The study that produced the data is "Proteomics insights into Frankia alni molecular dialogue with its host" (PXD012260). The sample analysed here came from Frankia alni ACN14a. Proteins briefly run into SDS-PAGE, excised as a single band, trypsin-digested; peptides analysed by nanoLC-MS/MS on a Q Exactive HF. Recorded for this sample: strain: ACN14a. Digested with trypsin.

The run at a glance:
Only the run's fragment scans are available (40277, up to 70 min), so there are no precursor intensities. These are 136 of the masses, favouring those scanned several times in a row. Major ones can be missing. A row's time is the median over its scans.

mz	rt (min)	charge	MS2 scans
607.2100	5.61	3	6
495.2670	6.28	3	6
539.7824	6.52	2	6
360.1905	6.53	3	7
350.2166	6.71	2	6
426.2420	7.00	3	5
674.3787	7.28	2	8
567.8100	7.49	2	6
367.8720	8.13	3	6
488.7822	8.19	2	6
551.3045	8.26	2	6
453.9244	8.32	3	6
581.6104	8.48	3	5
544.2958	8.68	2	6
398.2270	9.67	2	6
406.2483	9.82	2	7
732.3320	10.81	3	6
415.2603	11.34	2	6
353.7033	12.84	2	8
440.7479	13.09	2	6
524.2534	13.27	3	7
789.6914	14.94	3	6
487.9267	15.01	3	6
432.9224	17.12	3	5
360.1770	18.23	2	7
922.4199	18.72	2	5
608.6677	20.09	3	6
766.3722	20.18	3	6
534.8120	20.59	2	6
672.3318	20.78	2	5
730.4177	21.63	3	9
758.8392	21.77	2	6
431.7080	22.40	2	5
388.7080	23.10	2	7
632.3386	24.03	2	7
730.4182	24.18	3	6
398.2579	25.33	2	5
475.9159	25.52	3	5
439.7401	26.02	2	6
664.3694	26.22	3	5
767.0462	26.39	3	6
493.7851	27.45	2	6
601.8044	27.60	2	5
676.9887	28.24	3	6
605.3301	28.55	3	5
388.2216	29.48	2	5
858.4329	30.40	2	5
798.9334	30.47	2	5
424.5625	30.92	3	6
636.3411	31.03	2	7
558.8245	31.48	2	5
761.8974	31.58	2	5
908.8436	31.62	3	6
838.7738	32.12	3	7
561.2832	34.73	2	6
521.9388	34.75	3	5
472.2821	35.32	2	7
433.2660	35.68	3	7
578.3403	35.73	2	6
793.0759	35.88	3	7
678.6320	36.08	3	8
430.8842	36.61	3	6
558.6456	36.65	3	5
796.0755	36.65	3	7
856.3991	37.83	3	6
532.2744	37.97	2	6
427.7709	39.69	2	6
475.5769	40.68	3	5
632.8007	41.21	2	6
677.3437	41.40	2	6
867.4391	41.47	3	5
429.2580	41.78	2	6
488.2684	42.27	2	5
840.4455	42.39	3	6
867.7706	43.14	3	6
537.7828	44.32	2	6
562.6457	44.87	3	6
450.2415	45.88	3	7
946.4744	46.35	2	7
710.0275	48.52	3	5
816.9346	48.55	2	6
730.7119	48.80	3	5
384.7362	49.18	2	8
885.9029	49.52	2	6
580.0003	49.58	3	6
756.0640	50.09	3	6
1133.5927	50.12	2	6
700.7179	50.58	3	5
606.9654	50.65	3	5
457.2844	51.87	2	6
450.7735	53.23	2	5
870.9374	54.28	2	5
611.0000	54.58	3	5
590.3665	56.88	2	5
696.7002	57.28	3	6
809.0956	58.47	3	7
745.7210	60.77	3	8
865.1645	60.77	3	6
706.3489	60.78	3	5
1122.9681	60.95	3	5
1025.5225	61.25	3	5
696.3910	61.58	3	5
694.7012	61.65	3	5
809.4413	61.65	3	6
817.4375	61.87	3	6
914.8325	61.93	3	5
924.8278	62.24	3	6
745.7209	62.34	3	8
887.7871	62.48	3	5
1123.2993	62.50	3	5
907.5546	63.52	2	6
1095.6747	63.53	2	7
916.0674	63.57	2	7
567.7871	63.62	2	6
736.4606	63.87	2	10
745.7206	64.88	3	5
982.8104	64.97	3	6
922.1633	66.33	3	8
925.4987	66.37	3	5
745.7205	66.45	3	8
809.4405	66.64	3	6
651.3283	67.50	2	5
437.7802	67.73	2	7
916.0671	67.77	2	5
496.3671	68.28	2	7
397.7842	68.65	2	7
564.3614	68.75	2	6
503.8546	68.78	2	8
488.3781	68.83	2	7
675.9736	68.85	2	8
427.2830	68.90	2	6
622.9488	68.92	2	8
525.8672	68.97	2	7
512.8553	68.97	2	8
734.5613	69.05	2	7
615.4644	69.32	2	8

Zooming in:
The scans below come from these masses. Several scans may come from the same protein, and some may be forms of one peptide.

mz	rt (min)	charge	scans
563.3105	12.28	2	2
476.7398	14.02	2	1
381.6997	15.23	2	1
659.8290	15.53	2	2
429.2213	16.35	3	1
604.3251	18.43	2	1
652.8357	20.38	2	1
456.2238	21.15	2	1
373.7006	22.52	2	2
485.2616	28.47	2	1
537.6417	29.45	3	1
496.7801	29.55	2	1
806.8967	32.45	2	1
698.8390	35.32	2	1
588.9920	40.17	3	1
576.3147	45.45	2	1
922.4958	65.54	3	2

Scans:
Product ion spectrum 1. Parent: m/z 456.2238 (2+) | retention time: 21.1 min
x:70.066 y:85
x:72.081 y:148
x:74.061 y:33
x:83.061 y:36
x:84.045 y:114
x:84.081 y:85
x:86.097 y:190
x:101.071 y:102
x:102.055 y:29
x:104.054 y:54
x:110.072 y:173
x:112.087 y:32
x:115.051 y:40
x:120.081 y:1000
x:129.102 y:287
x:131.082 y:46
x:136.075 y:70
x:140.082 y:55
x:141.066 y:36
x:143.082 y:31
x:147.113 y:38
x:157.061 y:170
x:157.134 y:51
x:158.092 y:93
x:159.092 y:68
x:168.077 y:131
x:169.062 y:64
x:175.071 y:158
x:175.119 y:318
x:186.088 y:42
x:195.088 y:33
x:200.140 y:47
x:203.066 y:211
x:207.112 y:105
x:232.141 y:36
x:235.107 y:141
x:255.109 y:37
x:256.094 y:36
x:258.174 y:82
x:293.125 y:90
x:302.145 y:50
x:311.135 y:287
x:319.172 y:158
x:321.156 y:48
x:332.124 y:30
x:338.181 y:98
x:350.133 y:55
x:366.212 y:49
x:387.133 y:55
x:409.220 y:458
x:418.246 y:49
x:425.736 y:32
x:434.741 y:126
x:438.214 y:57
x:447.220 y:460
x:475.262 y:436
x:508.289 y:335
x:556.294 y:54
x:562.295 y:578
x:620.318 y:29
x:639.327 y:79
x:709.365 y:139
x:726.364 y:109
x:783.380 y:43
Proposed sequence: QGSMVAYR
Chance of being right: 99%
Protein: AIM24 family protein (FRAAL4342, Q0RHP1)
Marked peaks: 175.12 = y1, 338.18 = y2, 409.22 = y3, 508.29 = y4, 639.33 = y5, 726.36 = y6, 783.38 = y7, 186.09 = b2, 321.16 = y2-NH3, 168.08 = b2-H2O, 169.06 = b2-NH3, 255.11 = b3-H2O, 256.09 = b3-NH3, 387.13 = b4-NH3, 101.07 = a1, 158.09 = a2, 447.22 = p-H2O²⁺, 72.08 = imm V, 84.05 = imm Q-NH3, 104.05 = imm M, 112.09 = imm R-NH3, 136.08 = imm Y
Probably mixed in: SDFSGVSGR, charge 2, m/z 456.21; its peaks: 203.07 = b2, 232.14 = y2, 319.17 = y3, 350.13 = b3, 475.26 = y5, 562.30 = y6, 709.37 = y7

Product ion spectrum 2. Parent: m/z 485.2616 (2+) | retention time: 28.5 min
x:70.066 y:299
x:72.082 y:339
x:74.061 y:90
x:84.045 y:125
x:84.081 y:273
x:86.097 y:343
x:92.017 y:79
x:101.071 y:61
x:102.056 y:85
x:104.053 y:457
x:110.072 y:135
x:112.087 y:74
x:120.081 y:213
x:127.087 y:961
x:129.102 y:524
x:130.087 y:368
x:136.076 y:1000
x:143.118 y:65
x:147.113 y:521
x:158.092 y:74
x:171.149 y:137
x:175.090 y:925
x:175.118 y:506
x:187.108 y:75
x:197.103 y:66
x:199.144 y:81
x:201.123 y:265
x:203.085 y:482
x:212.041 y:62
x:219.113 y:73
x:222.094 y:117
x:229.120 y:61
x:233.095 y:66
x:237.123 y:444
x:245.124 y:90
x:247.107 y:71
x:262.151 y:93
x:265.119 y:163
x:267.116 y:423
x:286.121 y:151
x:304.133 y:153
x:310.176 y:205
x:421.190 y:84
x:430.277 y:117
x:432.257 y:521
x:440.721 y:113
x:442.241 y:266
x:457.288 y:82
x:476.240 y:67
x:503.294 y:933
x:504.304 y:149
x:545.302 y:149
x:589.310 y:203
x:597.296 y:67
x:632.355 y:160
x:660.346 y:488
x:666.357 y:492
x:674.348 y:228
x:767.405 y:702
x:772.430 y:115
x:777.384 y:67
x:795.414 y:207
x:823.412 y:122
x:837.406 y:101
Proposed sequence: GRLDFAYK
Chance of being right: 99%
Protein: AIM24 family protein (FRAAL4342, Q0RHP1)
Marked peaks: 147.11 = y1, 310.18 = y2, 442.24 = b4, 589.31 = b5, 660.35 = b6, 823.41 = b7, 129.10 = y1-H2O, 130.09 = y1-NH3, 197.10 = b2-NH3, 632.36 = a6, 795.41 = a7, 84.08 = imm K-NH3, 86.10 = imm L/I, 112.09 = imm R-NH3, 120.08 = imm F, 136.08 = imm Y
Probably mixed in: AMTYAGISR, charge 2, m/z 485.24; its peaks: 175.12 = y1, 203.09 = b2, 262.15 = y2, 304.13 = b3, 432.26 = y4, 503.29 = y5, 666.36 = y6, 767.41 = y7

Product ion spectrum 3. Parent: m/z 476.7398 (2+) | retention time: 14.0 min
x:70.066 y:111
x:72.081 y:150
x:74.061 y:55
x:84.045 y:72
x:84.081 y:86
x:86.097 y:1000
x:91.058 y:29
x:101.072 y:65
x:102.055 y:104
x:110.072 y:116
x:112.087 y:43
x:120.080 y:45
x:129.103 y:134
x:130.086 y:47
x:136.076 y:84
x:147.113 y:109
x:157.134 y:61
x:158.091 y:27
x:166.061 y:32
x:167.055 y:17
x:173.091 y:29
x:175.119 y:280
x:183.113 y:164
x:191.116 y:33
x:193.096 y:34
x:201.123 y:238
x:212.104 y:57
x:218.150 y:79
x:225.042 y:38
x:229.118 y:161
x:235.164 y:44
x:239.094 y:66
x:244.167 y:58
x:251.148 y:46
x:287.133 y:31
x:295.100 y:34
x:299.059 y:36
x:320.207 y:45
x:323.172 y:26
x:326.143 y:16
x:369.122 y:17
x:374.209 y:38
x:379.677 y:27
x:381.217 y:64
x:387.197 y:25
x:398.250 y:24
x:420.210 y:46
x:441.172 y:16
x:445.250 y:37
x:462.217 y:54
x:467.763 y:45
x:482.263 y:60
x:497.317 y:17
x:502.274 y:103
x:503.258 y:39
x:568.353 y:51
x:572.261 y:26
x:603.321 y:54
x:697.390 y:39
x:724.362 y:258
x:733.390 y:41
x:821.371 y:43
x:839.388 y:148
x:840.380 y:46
Proposed sequence: LDGGQTYAK
Chance of being right: 99%
Protein: AIM24 family protein (FRAAL4342, Q0RHP1)
Marked peaks: 147.11 = y1, 218.15 = y2, 482.26 = y4, 724.36 = y7, 839.39 = y8, 229.12 = b2, 572.26 = b6, 129.10 = y1-H2O, 130.09 = y1-NH3, 821.37 = y8-H2O, 201.12 = a2, 287.13 = internal-GQT, 74.06 = imm T, 84.05 = imm Q-NH3, 84.08 = imm K-NH3, 86.10 = imm L/I, 101.07 = imm Q, 136.08 = imm Y
Probably mixed in: LRQVAEETGAQAR, charge 3, m/z 476.92; its peaks: 175.12 = y1, 398.25 = b3, 445.25 = y4, 497.32 = b4, 502.27 = y5, 568.35 = b5, 603.32 = y6

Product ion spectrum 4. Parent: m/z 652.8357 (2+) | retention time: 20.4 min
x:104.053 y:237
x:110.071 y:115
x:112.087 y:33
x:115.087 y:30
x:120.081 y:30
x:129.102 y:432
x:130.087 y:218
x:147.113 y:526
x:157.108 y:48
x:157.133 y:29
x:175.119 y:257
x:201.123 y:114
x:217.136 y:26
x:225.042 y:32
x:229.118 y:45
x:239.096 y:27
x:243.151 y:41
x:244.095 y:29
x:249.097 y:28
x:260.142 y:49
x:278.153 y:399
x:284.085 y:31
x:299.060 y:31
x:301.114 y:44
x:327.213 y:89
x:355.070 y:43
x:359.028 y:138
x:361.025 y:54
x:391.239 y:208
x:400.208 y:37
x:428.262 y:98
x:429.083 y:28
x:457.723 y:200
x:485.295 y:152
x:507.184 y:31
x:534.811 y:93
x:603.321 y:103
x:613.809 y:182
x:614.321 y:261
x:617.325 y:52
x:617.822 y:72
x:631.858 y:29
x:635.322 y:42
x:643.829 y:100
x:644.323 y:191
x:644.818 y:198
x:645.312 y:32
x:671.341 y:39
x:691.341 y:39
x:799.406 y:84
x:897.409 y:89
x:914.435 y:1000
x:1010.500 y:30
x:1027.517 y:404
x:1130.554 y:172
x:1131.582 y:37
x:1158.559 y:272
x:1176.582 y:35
Proposed sequence: RAVTGEGQDLMK
Chance of being right: 99%
Protein: AIM24 family protein (FRAAL4342, Q0RHP1)
Marked peaks: 147.11 = y1, 278.15 = y2, 391.24 = y3, 691.34 = y6, 327.21 = b3, 428.26 = b4, 614.32 = b6, 671.34 = b7, 799.41 = b8, 400.21 = b8²⁺, 914.44 = b9, 457.72 = b9²⁺, 1027.52 = b10, 1158.56 = b11, 129.10 = y1-H2O, 130.09 = y1-NH3, 260.14 = y2-H2O, 1130.55 = y11-H2O, 897.41 = b9-NH3, 1010.50 = b10-NH3, 643.83 = p-H2O²⁺, 644.32 = p-NH3²⁺, 201.12 = internal-VT, 229.12 = internal-DL, 244.10 = internal-QD, 301.11 = internal-GQD, 104.05 = imm M, 112.09 = imm R-NH3

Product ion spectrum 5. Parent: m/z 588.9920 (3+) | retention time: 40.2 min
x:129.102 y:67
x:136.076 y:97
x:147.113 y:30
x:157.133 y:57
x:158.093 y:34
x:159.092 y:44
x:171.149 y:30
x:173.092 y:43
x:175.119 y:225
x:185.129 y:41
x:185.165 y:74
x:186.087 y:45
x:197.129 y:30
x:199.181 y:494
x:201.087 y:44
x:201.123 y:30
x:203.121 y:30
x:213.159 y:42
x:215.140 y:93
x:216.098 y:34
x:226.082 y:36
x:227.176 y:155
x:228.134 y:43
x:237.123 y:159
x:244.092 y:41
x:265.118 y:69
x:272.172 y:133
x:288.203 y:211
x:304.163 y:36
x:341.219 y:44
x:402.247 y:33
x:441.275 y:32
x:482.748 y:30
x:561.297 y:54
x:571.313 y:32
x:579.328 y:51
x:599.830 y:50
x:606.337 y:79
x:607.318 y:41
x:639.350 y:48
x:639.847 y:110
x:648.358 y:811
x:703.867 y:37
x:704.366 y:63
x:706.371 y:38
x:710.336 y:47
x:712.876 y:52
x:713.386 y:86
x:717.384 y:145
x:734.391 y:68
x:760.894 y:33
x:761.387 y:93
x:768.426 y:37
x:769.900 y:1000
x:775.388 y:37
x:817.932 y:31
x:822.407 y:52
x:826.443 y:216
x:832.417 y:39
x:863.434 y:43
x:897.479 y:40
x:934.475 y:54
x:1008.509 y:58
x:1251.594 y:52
Proposed sequence: IINEPPRLDGVSGELR
Chance of being right: 99%
Protein: non-specific serine/threonine protein kinase (FRAAL4943, Q0RG05)
Marked peaks: 175.12 = y1, 288.20 = y2, 561.30 = y5, 717.38 = y7, 832.42 = y8, 599.83 = y11²⁺, 648.36 = y12²⁺, 712.88 = y13²⁺, 769.90 = y14²⁺, 826.44 = y15²⁺, 227.18 = b2, 341.22 = b3, 158.09 = y1-NH3, 639.35 = y12-H2O²⁺, 639.85 = y12-NH3²⁺, 703.87 = y13-H2O²⁺, 704.37 = y13-NH3²⁺, 760.89 = y14-H2O²⁺, 761.39 = y14-NH3²⁺, 817.93 = y15-NH3²⁺, 199.18 = a2, 216.10 = internal-NE-CO, 226.08 = internal-NE-H2O, 228.13 = internal-IN, 244.09 = internal-NE, 579.33 = internal-PPRLD
Probably mixed in: ELAEQGFGGLR, charge 2, m/z 588.80; its peaks: 402.25 = y4, 606.34 = y6, 734.39 = y7, 863.43 = y8, 934.48 = y9

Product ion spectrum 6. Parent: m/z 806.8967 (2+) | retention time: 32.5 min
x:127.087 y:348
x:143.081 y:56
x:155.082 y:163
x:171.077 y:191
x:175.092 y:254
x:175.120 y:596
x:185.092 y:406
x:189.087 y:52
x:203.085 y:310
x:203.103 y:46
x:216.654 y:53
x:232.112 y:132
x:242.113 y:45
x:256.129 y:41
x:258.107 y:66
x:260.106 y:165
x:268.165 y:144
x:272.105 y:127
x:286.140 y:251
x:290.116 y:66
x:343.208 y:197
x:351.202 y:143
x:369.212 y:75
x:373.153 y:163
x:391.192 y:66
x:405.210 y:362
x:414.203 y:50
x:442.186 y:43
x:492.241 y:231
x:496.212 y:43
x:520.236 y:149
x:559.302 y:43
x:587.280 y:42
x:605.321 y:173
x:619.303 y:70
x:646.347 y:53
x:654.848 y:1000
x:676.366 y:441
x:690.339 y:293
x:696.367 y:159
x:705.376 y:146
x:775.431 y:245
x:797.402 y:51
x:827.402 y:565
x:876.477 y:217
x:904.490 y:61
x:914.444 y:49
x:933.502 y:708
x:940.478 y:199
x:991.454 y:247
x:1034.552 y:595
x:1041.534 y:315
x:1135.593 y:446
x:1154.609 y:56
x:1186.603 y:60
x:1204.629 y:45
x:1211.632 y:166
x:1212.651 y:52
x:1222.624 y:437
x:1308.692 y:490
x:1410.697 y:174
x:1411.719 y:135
Proposed sequence: AMSTSTTGTVALTTDR
Chance of being right: 99%
Protein: non-specific serine/threonine protein kinase (FRAAL4943, Q0RG05)
Marked peaks: 175.12 = y1, 391.19 = y3, 492.24 = y4, 605.32 = y5, 676.37 = y6, 775.43 = y7, 876.48 = y8, 933.50 = y9, 1034.55 = y10, 1135.59 = y11, 1222.62 = y12, 1410.70 = y14, 203.09 = b2, 290.12 = b3, 559.30 = y11-H2O²⁺, 1204.63 = y12-H2O, 272.11 = b3-H2O, 373.15 = b4-H2O, 175.09 = a2, 171.08 = internal-ST-H2O, 189.09 = internal-ST
Probably mixed in: TTTPGLTIHAVDTER, charge 2, m/z 806.42; its peaks: 203.10 = b2, 405.21 = y3, 520.24 = y4, 619.30 = y5, 690.34 = y6, 827.40 = y7, 940.48 = y8, 1041.53 = y9, 1154.61 = y10, 1211.63 = y11, 1308.69 = y12

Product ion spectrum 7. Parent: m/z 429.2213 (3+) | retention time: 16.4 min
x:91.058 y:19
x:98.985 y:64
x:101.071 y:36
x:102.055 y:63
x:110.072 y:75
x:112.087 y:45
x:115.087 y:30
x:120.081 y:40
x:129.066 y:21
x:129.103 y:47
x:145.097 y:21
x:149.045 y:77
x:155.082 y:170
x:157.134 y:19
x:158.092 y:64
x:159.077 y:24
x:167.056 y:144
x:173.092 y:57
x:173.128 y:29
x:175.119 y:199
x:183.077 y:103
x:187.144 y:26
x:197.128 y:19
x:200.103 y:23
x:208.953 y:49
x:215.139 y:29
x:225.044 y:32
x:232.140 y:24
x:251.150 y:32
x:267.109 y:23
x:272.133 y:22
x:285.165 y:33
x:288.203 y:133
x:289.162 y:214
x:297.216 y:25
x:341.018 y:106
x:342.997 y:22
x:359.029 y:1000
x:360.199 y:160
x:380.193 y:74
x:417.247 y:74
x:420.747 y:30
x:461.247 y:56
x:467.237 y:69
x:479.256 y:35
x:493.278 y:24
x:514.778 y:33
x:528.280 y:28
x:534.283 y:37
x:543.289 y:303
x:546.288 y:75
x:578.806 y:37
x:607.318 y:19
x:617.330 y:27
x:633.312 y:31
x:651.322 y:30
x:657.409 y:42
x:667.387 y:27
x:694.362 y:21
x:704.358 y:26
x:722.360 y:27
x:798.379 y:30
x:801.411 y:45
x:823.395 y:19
Proposed sequence: EAGARPSAEELR
Chance of being right: 99%
Protein: non-specific serine/threonine protein kinase (FRAAL4943, Q0RG05)
Marked peaks: 175.12 = y1, 288.20 = y2, 417.25 = y3, 546.29 = y4, 617.33 = y5, 704.36 = y6, 801.41 = y7, 479.26 = y8²⁺, 514.78 = y9²⁺, 543.29 = y10²⁺, 578.81 = y11²⁺, 158.09 = y1-NH3, 528.28 = y4-H2O, 534.28 = y10-H2O²⁺, 183.08 = b2-H2O, 467.24 = b5-H2O, 651.32 = b7-H2O, 722.36 = b8-H2O, 102.06 = a1, 173.09 = a2, 200.10 = internal-AGA, 285.17 = internal-GAR, 112.09 = imm R-NH3

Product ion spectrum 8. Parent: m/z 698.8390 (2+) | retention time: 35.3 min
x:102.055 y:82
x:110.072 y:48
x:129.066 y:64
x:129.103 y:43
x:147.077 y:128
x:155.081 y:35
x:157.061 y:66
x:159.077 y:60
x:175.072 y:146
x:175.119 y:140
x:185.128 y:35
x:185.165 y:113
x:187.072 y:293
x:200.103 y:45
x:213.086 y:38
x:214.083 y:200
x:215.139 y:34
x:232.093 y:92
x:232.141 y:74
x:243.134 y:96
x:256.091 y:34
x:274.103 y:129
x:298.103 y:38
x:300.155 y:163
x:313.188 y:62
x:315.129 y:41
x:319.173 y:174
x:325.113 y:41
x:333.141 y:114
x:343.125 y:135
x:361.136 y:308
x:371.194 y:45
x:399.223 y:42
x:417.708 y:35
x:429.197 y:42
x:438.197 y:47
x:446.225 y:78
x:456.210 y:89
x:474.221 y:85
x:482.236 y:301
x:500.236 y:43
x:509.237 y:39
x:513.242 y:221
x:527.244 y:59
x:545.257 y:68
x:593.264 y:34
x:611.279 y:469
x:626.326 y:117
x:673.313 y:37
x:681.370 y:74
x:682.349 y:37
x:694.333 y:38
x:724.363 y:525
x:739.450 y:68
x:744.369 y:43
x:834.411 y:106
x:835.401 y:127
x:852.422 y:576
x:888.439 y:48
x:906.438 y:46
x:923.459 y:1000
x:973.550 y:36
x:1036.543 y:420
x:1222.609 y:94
Proposed sequence: SSGELAQIEYSGR
Chance of being right: 99%
Protein: AIM24 family protein (FRAAL4342, Q0RHP1)
Marked peaks: 175.12 = y1, 232.14 = y2, 319.17 = y3, 482.24 = y4, 611.28 = y5, 724.36 = y6, 852.42 = y7, 923.46 = y8, 1036.54 = y9, 1222.61 = y11, 175.07 = b2, 232.09 = b3, 361.14 = b4, 474.22 = b5, 545.26 = b6, 673.31 = b7, 593.26 = y5-H2O, 834.41 = y7-H2O, 835.40 = y7-NH3, 417.71 = y7-H2O²⁺, 906.44 = y8-NH3, 157.06 = b2-H2O, 214.08 = b3-H2O, 343.13 = b4-H2O, 456.21 = b5-H2O, 527.24 = b6-H2O, 147.08 = a2, 333.14 = a4, 446.23 = a5, 159.08 = internal-GE-CO, 185.13 = internal-LA, 187.07 = internal-GE, 200.10 = internal-AQ, 215.14 = internal-EL-CO, 243.13 = internal-EL, 256.09 = internal-SGE-H2O, 274.10 = internal-SGE, 300.16 = internal-GEL, 313.19 = internal-LAQ, 371.19 = internal-QIE, 102.06 = imm E

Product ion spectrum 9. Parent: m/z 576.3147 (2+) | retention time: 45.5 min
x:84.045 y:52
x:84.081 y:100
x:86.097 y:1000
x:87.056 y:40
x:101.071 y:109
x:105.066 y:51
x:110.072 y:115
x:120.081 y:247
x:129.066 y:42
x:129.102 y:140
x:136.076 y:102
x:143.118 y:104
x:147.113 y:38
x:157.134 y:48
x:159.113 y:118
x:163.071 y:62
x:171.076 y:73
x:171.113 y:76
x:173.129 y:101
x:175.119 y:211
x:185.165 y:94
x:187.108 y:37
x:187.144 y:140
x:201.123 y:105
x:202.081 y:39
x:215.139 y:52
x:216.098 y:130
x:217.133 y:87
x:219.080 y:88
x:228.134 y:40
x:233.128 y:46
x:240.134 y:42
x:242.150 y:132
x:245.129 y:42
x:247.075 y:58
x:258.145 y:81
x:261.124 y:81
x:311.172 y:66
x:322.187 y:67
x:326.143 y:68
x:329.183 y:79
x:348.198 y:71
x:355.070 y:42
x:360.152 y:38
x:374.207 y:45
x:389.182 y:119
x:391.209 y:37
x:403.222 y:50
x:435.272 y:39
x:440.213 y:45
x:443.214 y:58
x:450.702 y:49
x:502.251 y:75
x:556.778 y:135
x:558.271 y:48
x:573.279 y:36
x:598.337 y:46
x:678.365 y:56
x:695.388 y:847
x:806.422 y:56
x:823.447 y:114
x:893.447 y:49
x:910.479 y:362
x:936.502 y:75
Proposed sequence: AGISQPYLFR
Chance of being right: 99%
Protein: TetR-family transcriptional regulator (FRAAL2092, Q0RNZ4)
Marked peaks: 175.12 = y1, 322.19 = y2, 435.27 = y3, 598.34 = y4, 695.39 = y5, 348.20 = y5²⁺, 823.45 = y6, 910.48 = y7, 129.07 = b2, 242.15 = b3, 329.18 = b4, 678.37 = y5-NH3, 806.42 = y6-NH3, 893.45 = y7-NH3, 311.17 = b4-H2O, 440.21 = b5-NH3, 101.07 = a2, 143.12 = internal-GI-CO, 171.11 = internal-GI, 173.13 = internal-IS-CO, 201.12 = internal-IS, 216.10 = internal-SQ, 233.13 = internal-PY-CO, 240.13 = internal-GIS-H2O, 258.15 = internal-GIS, 261.12 = internal-PY, 374.21 = internal-PYL, 389.18 = internal-QPY, 84.05 = imm Q-NH3, 86.10 = imm L/I, 120.08 = imm F, 136.08 = imm Y

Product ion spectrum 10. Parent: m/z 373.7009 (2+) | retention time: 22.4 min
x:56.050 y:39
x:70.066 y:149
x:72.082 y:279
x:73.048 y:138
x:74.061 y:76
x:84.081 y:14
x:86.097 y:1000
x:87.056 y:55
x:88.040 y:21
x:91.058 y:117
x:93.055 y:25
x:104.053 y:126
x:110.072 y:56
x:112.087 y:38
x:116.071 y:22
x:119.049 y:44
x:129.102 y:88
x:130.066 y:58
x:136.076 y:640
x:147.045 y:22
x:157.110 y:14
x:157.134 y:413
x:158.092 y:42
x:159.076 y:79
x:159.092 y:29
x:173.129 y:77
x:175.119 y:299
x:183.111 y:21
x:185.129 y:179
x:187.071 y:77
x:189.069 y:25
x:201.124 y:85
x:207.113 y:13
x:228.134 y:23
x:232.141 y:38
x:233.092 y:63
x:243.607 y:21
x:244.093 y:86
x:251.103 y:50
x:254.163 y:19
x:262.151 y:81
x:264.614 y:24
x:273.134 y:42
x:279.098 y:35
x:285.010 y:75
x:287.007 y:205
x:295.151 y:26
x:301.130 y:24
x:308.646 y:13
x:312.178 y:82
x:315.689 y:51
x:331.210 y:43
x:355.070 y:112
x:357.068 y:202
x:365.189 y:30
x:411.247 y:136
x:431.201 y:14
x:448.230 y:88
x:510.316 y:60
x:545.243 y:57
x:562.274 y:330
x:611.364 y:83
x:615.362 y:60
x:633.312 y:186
Proposed sequence: MGNLVGR
Chance of being right: 98%
Protein: AIM24 family protein (FRAAL4342, Q0RHP1)
Marked peaks: 175.12 = y1, 232.14 = y2, 331.21 = y3, 615.36 = y6, 189.07 = b2, 157.11 = y1-H2O, 158.09 = y1-NH3, 365.19 = p-NH3²⁺, 72.08 = imm V, 86.10 = imm L/I, 87.06 = imm N, 104.05 = imm M, 112.09 = imm R-NH3

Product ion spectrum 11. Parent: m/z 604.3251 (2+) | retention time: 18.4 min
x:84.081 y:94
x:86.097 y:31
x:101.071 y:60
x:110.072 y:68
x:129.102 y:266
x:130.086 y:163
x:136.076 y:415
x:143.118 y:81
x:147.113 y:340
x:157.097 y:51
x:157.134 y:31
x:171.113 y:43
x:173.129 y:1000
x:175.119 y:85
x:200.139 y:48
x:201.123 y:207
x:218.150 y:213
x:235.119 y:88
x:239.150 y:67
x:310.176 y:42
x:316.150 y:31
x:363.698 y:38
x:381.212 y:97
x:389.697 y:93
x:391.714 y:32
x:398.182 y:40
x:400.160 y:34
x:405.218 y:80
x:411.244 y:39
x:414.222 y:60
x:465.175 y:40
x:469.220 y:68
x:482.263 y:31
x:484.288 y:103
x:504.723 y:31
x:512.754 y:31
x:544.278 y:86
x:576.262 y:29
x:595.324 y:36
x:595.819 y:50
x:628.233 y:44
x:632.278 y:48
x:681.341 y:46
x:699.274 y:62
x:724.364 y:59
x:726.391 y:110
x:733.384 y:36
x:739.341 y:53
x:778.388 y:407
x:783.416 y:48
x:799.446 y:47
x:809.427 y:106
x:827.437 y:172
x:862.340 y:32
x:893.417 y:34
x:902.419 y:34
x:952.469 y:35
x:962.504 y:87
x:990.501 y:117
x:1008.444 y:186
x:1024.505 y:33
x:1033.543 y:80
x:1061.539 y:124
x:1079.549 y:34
Compared with scan 3, this peptide measures about 255.17 Da heavier. The peaks in common include scan 3's y1, y2, y4 and y7. Shifted by that mass: scan 3's b2 to 484.29 (b4 here), b6 to 827.44 (b8 here).
Proposed sequence: VRLDGGQTYAK
Chance of being right: 99%
Protein: AIM24 family protein (FRAAL4342, Q0RHP1)
Marked peaks: 147.11 = y1, 218.15 = y2, 381.21 = y3, 482.26 = y4, 724.36 = y7, 952.47 = y9, 484.29 = b4, 726.39 = b7, 363.70 = b7²⁺, 827.44 = b8, 414.22 = b8²⁺, 990.50 = b9, 1061.54 = b10, 129.10 = y1-H2O, 130.09 = y1-NH3, 200.14 = y2-H2O, 201.12 = y2-NH3, 239.15 = b2-NH3, 809.43 = b8-H2O, 405.22 = b8-H2O²⁺, 799.45 = a8, 962.50 = a9, 1033.54 = a10, 595.32 = p-H2O²⁺, 84.08 = imm K-NH3, 86.10 = imm L/I, 101.07 = imm Q, 136.08 = imm Y
Probably mixed in: TVDDPHYAYK, charge 2, m/z 604.78; its peaks: 310.18 = y2, 316.15 = b3, 544.28 = y4, 681.34 = y5, 778.39 = y6, 893.42 = y7, 1008.44 = y8

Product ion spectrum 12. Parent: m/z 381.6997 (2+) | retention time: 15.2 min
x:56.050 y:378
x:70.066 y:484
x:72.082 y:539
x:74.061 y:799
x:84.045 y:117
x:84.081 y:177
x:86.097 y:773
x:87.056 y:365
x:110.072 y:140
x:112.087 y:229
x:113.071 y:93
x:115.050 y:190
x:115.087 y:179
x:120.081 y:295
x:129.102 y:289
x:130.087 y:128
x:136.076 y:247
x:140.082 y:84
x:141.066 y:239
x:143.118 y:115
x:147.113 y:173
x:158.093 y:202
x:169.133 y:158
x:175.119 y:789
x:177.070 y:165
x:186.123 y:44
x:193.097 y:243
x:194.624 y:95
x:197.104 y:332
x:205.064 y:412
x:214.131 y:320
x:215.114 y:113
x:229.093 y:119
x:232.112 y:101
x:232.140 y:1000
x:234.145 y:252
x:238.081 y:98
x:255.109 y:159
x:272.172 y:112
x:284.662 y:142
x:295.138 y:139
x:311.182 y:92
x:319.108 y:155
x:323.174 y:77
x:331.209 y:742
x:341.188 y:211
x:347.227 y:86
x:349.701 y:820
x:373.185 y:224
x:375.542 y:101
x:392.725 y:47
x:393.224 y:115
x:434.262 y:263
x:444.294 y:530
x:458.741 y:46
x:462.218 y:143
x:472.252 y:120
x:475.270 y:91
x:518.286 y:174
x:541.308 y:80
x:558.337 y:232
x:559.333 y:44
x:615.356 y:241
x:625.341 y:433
Against scan 10, this peptide measures about 16.00 Da heavier. Recurring here: that scan's y1, y2, y3 and y6. Shifted by that mass: that scan's b2 to 205.06.
Proposed sequence: M[Oxidation]GNLVGR
Chance of being right: 99%
Protein: AIM24 family protein (FRAAL4342, Q0RHP1)
Marked peaks: 175.12 = y1, 232.14 = y2, 331.21 = y3, 444.29 = y4, 558.34 = y5, 615.36 = y6, 205.06 = b2, 319.11 = b3, 158.09 = y1-NH3, 214.13 = y2-H2O, 215.11 = y2-NH3, 541.31 = y5-NH3, 141.07 = b2-CH4SO, 255.11 = b3-CH4SO, 177.07 = a2, 349.70 = p-CH4SO²⁺, 373.19 = p-NH3²⁺, 72.08 = imm V, 86.10 = imm L/I, 87.06 = imm N, 112.09 = imm R-NH3

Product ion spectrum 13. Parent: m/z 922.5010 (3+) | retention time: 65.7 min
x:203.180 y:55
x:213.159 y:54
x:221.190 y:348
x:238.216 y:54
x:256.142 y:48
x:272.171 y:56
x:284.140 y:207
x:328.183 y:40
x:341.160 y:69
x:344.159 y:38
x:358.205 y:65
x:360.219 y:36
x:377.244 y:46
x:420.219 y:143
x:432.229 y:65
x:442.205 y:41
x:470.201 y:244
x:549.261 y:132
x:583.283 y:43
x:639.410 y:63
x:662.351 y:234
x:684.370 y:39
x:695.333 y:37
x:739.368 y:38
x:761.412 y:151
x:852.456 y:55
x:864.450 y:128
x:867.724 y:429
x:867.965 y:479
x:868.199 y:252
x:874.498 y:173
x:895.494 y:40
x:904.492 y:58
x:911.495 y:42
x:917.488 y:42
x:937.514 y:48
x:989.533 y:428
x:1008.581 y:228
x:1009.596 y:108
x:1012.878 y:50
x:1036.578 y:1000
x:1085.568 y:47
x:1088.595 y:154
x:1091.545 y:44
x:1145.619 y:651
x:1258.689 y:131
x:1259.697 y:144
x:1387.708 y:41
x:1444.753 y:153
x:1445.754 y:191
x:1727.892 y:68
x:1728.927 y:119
Proposed sequence: no reliable match
Part of the spectrum fits: VLAERDPAALPWGELGVDIVIESTGR, charge 3, m/z 921.83; its peaks: 213.16 = b2, 420.22 = y4, 549.26 = y5, 662.35 = y6, 684.37 = b6, 761.41 = y7, 852.46 = b8, 874.50 = y8, 1036.58 = b10, 1088.60 = y10, 1145.62 = y11, 1727.89 = y16

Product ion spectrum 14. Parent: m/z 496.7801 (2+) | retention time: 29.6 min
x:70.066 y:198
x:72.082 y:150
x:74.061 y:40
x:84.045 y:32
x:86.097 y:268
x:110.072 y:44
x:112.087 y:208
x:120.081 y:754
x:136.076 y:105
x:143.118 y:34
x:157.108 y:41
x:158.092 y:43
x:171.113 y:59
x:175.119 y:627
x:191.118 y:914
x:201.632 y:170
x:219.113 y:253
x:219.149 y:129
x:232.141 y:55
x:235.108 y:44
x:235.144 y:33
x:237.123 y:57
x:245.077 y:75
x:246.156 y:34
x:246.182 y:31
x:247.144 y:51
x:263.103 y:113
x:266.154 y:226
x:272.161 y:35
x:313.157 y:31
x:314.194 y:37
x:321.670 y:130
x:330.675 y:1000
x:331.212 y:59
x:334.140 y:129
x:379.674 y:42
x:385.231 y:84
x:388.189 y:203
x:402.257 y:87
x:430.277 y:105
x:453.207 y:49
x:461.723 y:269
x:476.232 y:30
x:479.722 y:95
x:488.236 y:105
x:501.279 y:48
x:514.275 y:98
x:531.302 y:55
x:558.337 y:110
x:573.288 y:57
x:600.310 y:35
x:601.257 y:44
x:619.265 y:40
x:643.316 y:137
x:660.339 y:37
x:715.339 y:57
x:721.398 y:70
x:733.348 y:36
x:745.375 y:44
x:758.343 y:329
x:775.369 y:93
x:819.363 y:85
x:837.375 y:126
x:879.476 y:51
Proposed sequence: LGTYQVVGR
Chance of being right: 99%
Protein: non-specific serine/threonine protein kinase (FRAAL4943, Q0RG05)
Marked peaks: 175.12 = y1, 232.14 = y2, 331.21 = y3, 430.28 = y4, 558.34 = y5, 721.40 = y6, 879.48 = y8, 171.11 = b2, 272.16 = b3, 157.11 = y1-H2O, 158.09 = y1-NH3, 143.12 = a2, 72.08 = imm V, 74.06 = imm T, 84.05 = imm Q-NH3, 86.10 = imm L/I, 112.09 = imm R-NH3, 136.08 = imm Y

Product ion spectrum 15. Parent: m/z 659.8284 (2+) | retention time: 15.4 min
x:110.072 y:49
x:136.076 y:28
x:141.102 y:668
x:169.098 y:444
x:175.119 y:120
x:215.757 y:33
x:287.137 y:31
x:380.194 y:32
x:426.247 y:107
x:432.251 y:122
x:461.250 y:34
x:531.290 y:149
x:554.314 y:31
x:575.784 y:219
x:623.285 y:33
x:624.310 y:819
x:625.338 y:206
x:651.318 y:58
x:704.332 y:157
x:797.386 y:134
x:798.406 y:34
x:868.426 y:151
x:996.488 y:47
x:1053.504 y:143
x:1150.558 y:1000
Proposed sequence: APPGGAAGDAQPGPR
Chance of being right: 99%
Protein: non-specific serine/threonine protein kinase (FRAAL4943, Q0RG05)
Marked peaks: 175.12 = y1, 426.25 = y4, 625.34 = y6, 797.39 = y8, 868.43 = y9, 996.49 = y11, 1053.50 = y12, 1150.56 = y13, 575.78 = y13²⁺, 624.31 = y14²⁺, 169.10 = b2, 380.19 = b5, 141.10 = a2, 651.32 = p-NH3²⁺

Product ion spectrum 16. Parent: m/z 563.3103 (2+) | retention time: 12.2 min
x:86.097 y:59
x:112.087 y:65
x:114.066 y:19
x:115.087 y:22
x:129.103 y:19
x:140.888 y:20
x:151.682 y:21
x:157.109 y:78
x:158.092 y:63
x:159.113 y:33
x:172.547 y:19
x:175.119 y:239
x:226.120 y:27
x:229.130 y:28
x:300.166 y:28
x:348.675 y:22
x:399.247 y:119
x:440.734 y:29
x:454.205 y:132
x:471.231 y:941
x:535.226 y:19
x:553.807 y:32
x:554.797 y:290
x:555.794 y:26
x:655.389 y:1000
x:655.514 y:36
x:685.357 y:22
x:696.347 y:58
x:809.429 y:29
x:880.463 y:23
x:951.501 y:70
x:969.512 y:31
Proposed sequence: RAQDPQLAAR
Chance of being right: 99%
Protein: non-specific serine/threonine protein kinase (FRAAL4943, Q0RG05)
Marked peaks: 175.12 = y1, 655.39 = y6, 969.51 = y9, 471.23 = b4, 696.35 = b6, 348.68 = b6²⁺, 809.43 = b7, 880.46 = b8, 440.73 = b8²⁺, 951.50 = b9, 157.11 = y1-H2O, 158.09 = y1-NH3, 229.13 = y2-NH3, 300.17 = y3-NH3, 454.21 = b4-NH3, 554.80 = p-NH3²⁺, 226.12 = internal-PQ, 86.10 = imm L/I, 112.09 = imm R-NH3

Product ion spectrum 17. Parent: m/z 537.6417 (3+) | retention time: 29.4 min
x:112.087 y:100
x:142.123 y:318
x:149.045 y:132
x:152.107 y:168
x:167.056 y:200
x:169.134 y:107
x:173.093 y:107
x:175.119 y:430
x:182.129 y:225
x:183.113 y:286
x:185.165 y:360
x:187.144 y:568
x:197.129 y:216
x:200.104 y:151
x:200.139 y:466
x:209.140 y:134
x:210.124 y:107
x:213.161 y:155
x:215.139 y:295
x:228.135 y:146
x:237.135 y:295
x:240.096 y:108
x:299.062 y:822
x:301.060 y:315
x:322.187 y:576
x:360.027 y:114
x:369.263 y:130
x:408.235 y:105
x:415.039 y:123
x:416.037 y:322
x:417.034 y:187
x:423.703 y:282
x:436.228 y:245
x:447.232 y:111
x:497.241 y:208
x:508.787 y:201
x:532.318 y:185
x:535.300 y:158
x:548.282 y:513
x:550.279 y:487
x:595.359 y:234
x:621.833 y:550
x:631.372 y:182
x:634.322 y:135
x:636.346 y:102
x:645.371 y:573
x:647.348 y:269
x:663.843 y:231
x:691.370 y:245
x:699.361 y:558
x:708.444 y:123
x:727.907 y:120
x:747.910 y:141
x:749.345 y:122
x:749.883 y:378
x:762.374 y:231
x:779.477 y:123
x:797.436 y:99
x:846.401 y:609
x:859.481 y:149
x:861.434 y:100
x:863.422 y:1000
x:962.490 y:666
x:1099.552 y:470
Proposed sequence: VIRPELAQRPEFR
Chance of being right: 99%
Protein: non-specific serine/threonine protein kinase (FRAAL4943, Q0RG05)
Marked peaks: 175.12 = y1, 322.19 = y2, 548.28 = y4, 508.79 = y8²⁺, 621.83 = y10²⁺, 213.16 = b2, 369.26 = b3, 595.36 = b5, 708.44 = b6, 779.48 = b7, 532.32 = b9²⁺, 645.37 = b11²⁺, 691.37 = y11-NH3²⁺, 747.91 = y12-NH3²⁺, 185.17 = a2, 112.09 = imm R-NH3
Probably mixed in: LTAGAVHVTDVTNASR, charge 3, m/z 537.95; its peaks: 215.14 = b2, 447.23 = y4, 647.35 = y6, 762.37 = y7, 863.42 = y8, 962.49 = y9, 1099.55 = y10

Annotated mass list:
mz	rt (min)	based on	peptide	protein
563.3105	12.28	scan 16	RAQDPQLAAR	non-specific serine/threonine protein kinase (Q0RG05)
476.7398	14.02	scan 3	LDGGQTYAK	AIM24 family protein (Q0RHP1)
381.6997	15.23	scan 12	M[Oxidation]GNLVGR	AIM24 family protein (Q0RHP1)
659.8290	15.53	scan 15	APPGGAAGDAQPGPR	non-specific serine/threonine protein kinase (Q0RG05)
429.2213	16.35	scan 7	EAGARPSAEELR	non-specific serine/threonine protein kinase (Q0RG05)
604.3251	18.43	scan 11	VRLDGGQTYAK	AIM24 family protein (Q0RHP1)
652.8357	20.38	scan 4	RAVTGEGQDLMK	AIM24 family protein (Q0RHP1)
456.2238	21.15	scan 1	QGSMVAYR	AIM24 family protein (Q0RHP1)
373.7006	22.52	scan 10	MGNLVGR	AIM24 family protein (Q0RHP1)
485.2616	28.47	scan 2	GRLDFAYK	AIM24 family protein (Q0RHP1)
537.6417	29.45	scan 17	VIRPELAQRPEFR	non-specific serine/threonine protein kinase (Q0RG05)
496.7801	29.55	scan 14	LGTYQVVGR	non-specific serine/threonine protein kinase (Q0RG05)
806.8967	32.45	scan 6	AMSTSTTGTVALTTDR	non-specific serine/threonine protein kinase (Q0RG05)
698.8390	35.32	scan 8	SSGELAQIEYSGR	AIM24 family protein (Q0RHP1)
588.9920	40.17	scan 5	IINEPPRLDGVSGELR	non-specific serine/threonine protein kinase (Q0RG05)
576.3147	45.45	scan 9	AGISQPYLFR	TetR-family transcriptional regulator (Q0RNZ4)
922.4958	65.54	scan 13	not assigned	-

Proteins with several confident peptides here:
- Scans 1, 2, 3, 4, 8, 10, 11 and 12: 7 peptides of AIM24 family protein (FRAAL4342, Q0RHP1). These scans cover residues 29-55, 65-76 and 187-206 of its 227 residues.
- Scans 5, 6, 7, 14, 15, 16 and 17: 7 peptides of non-specific serine/threonine protein kinase (FRAAL4943, Q0RG05). These scans cover residues 42-50, 74-86, 256-271, 281-292, 488-502, 559-568 and 873-888 of its 933 residues.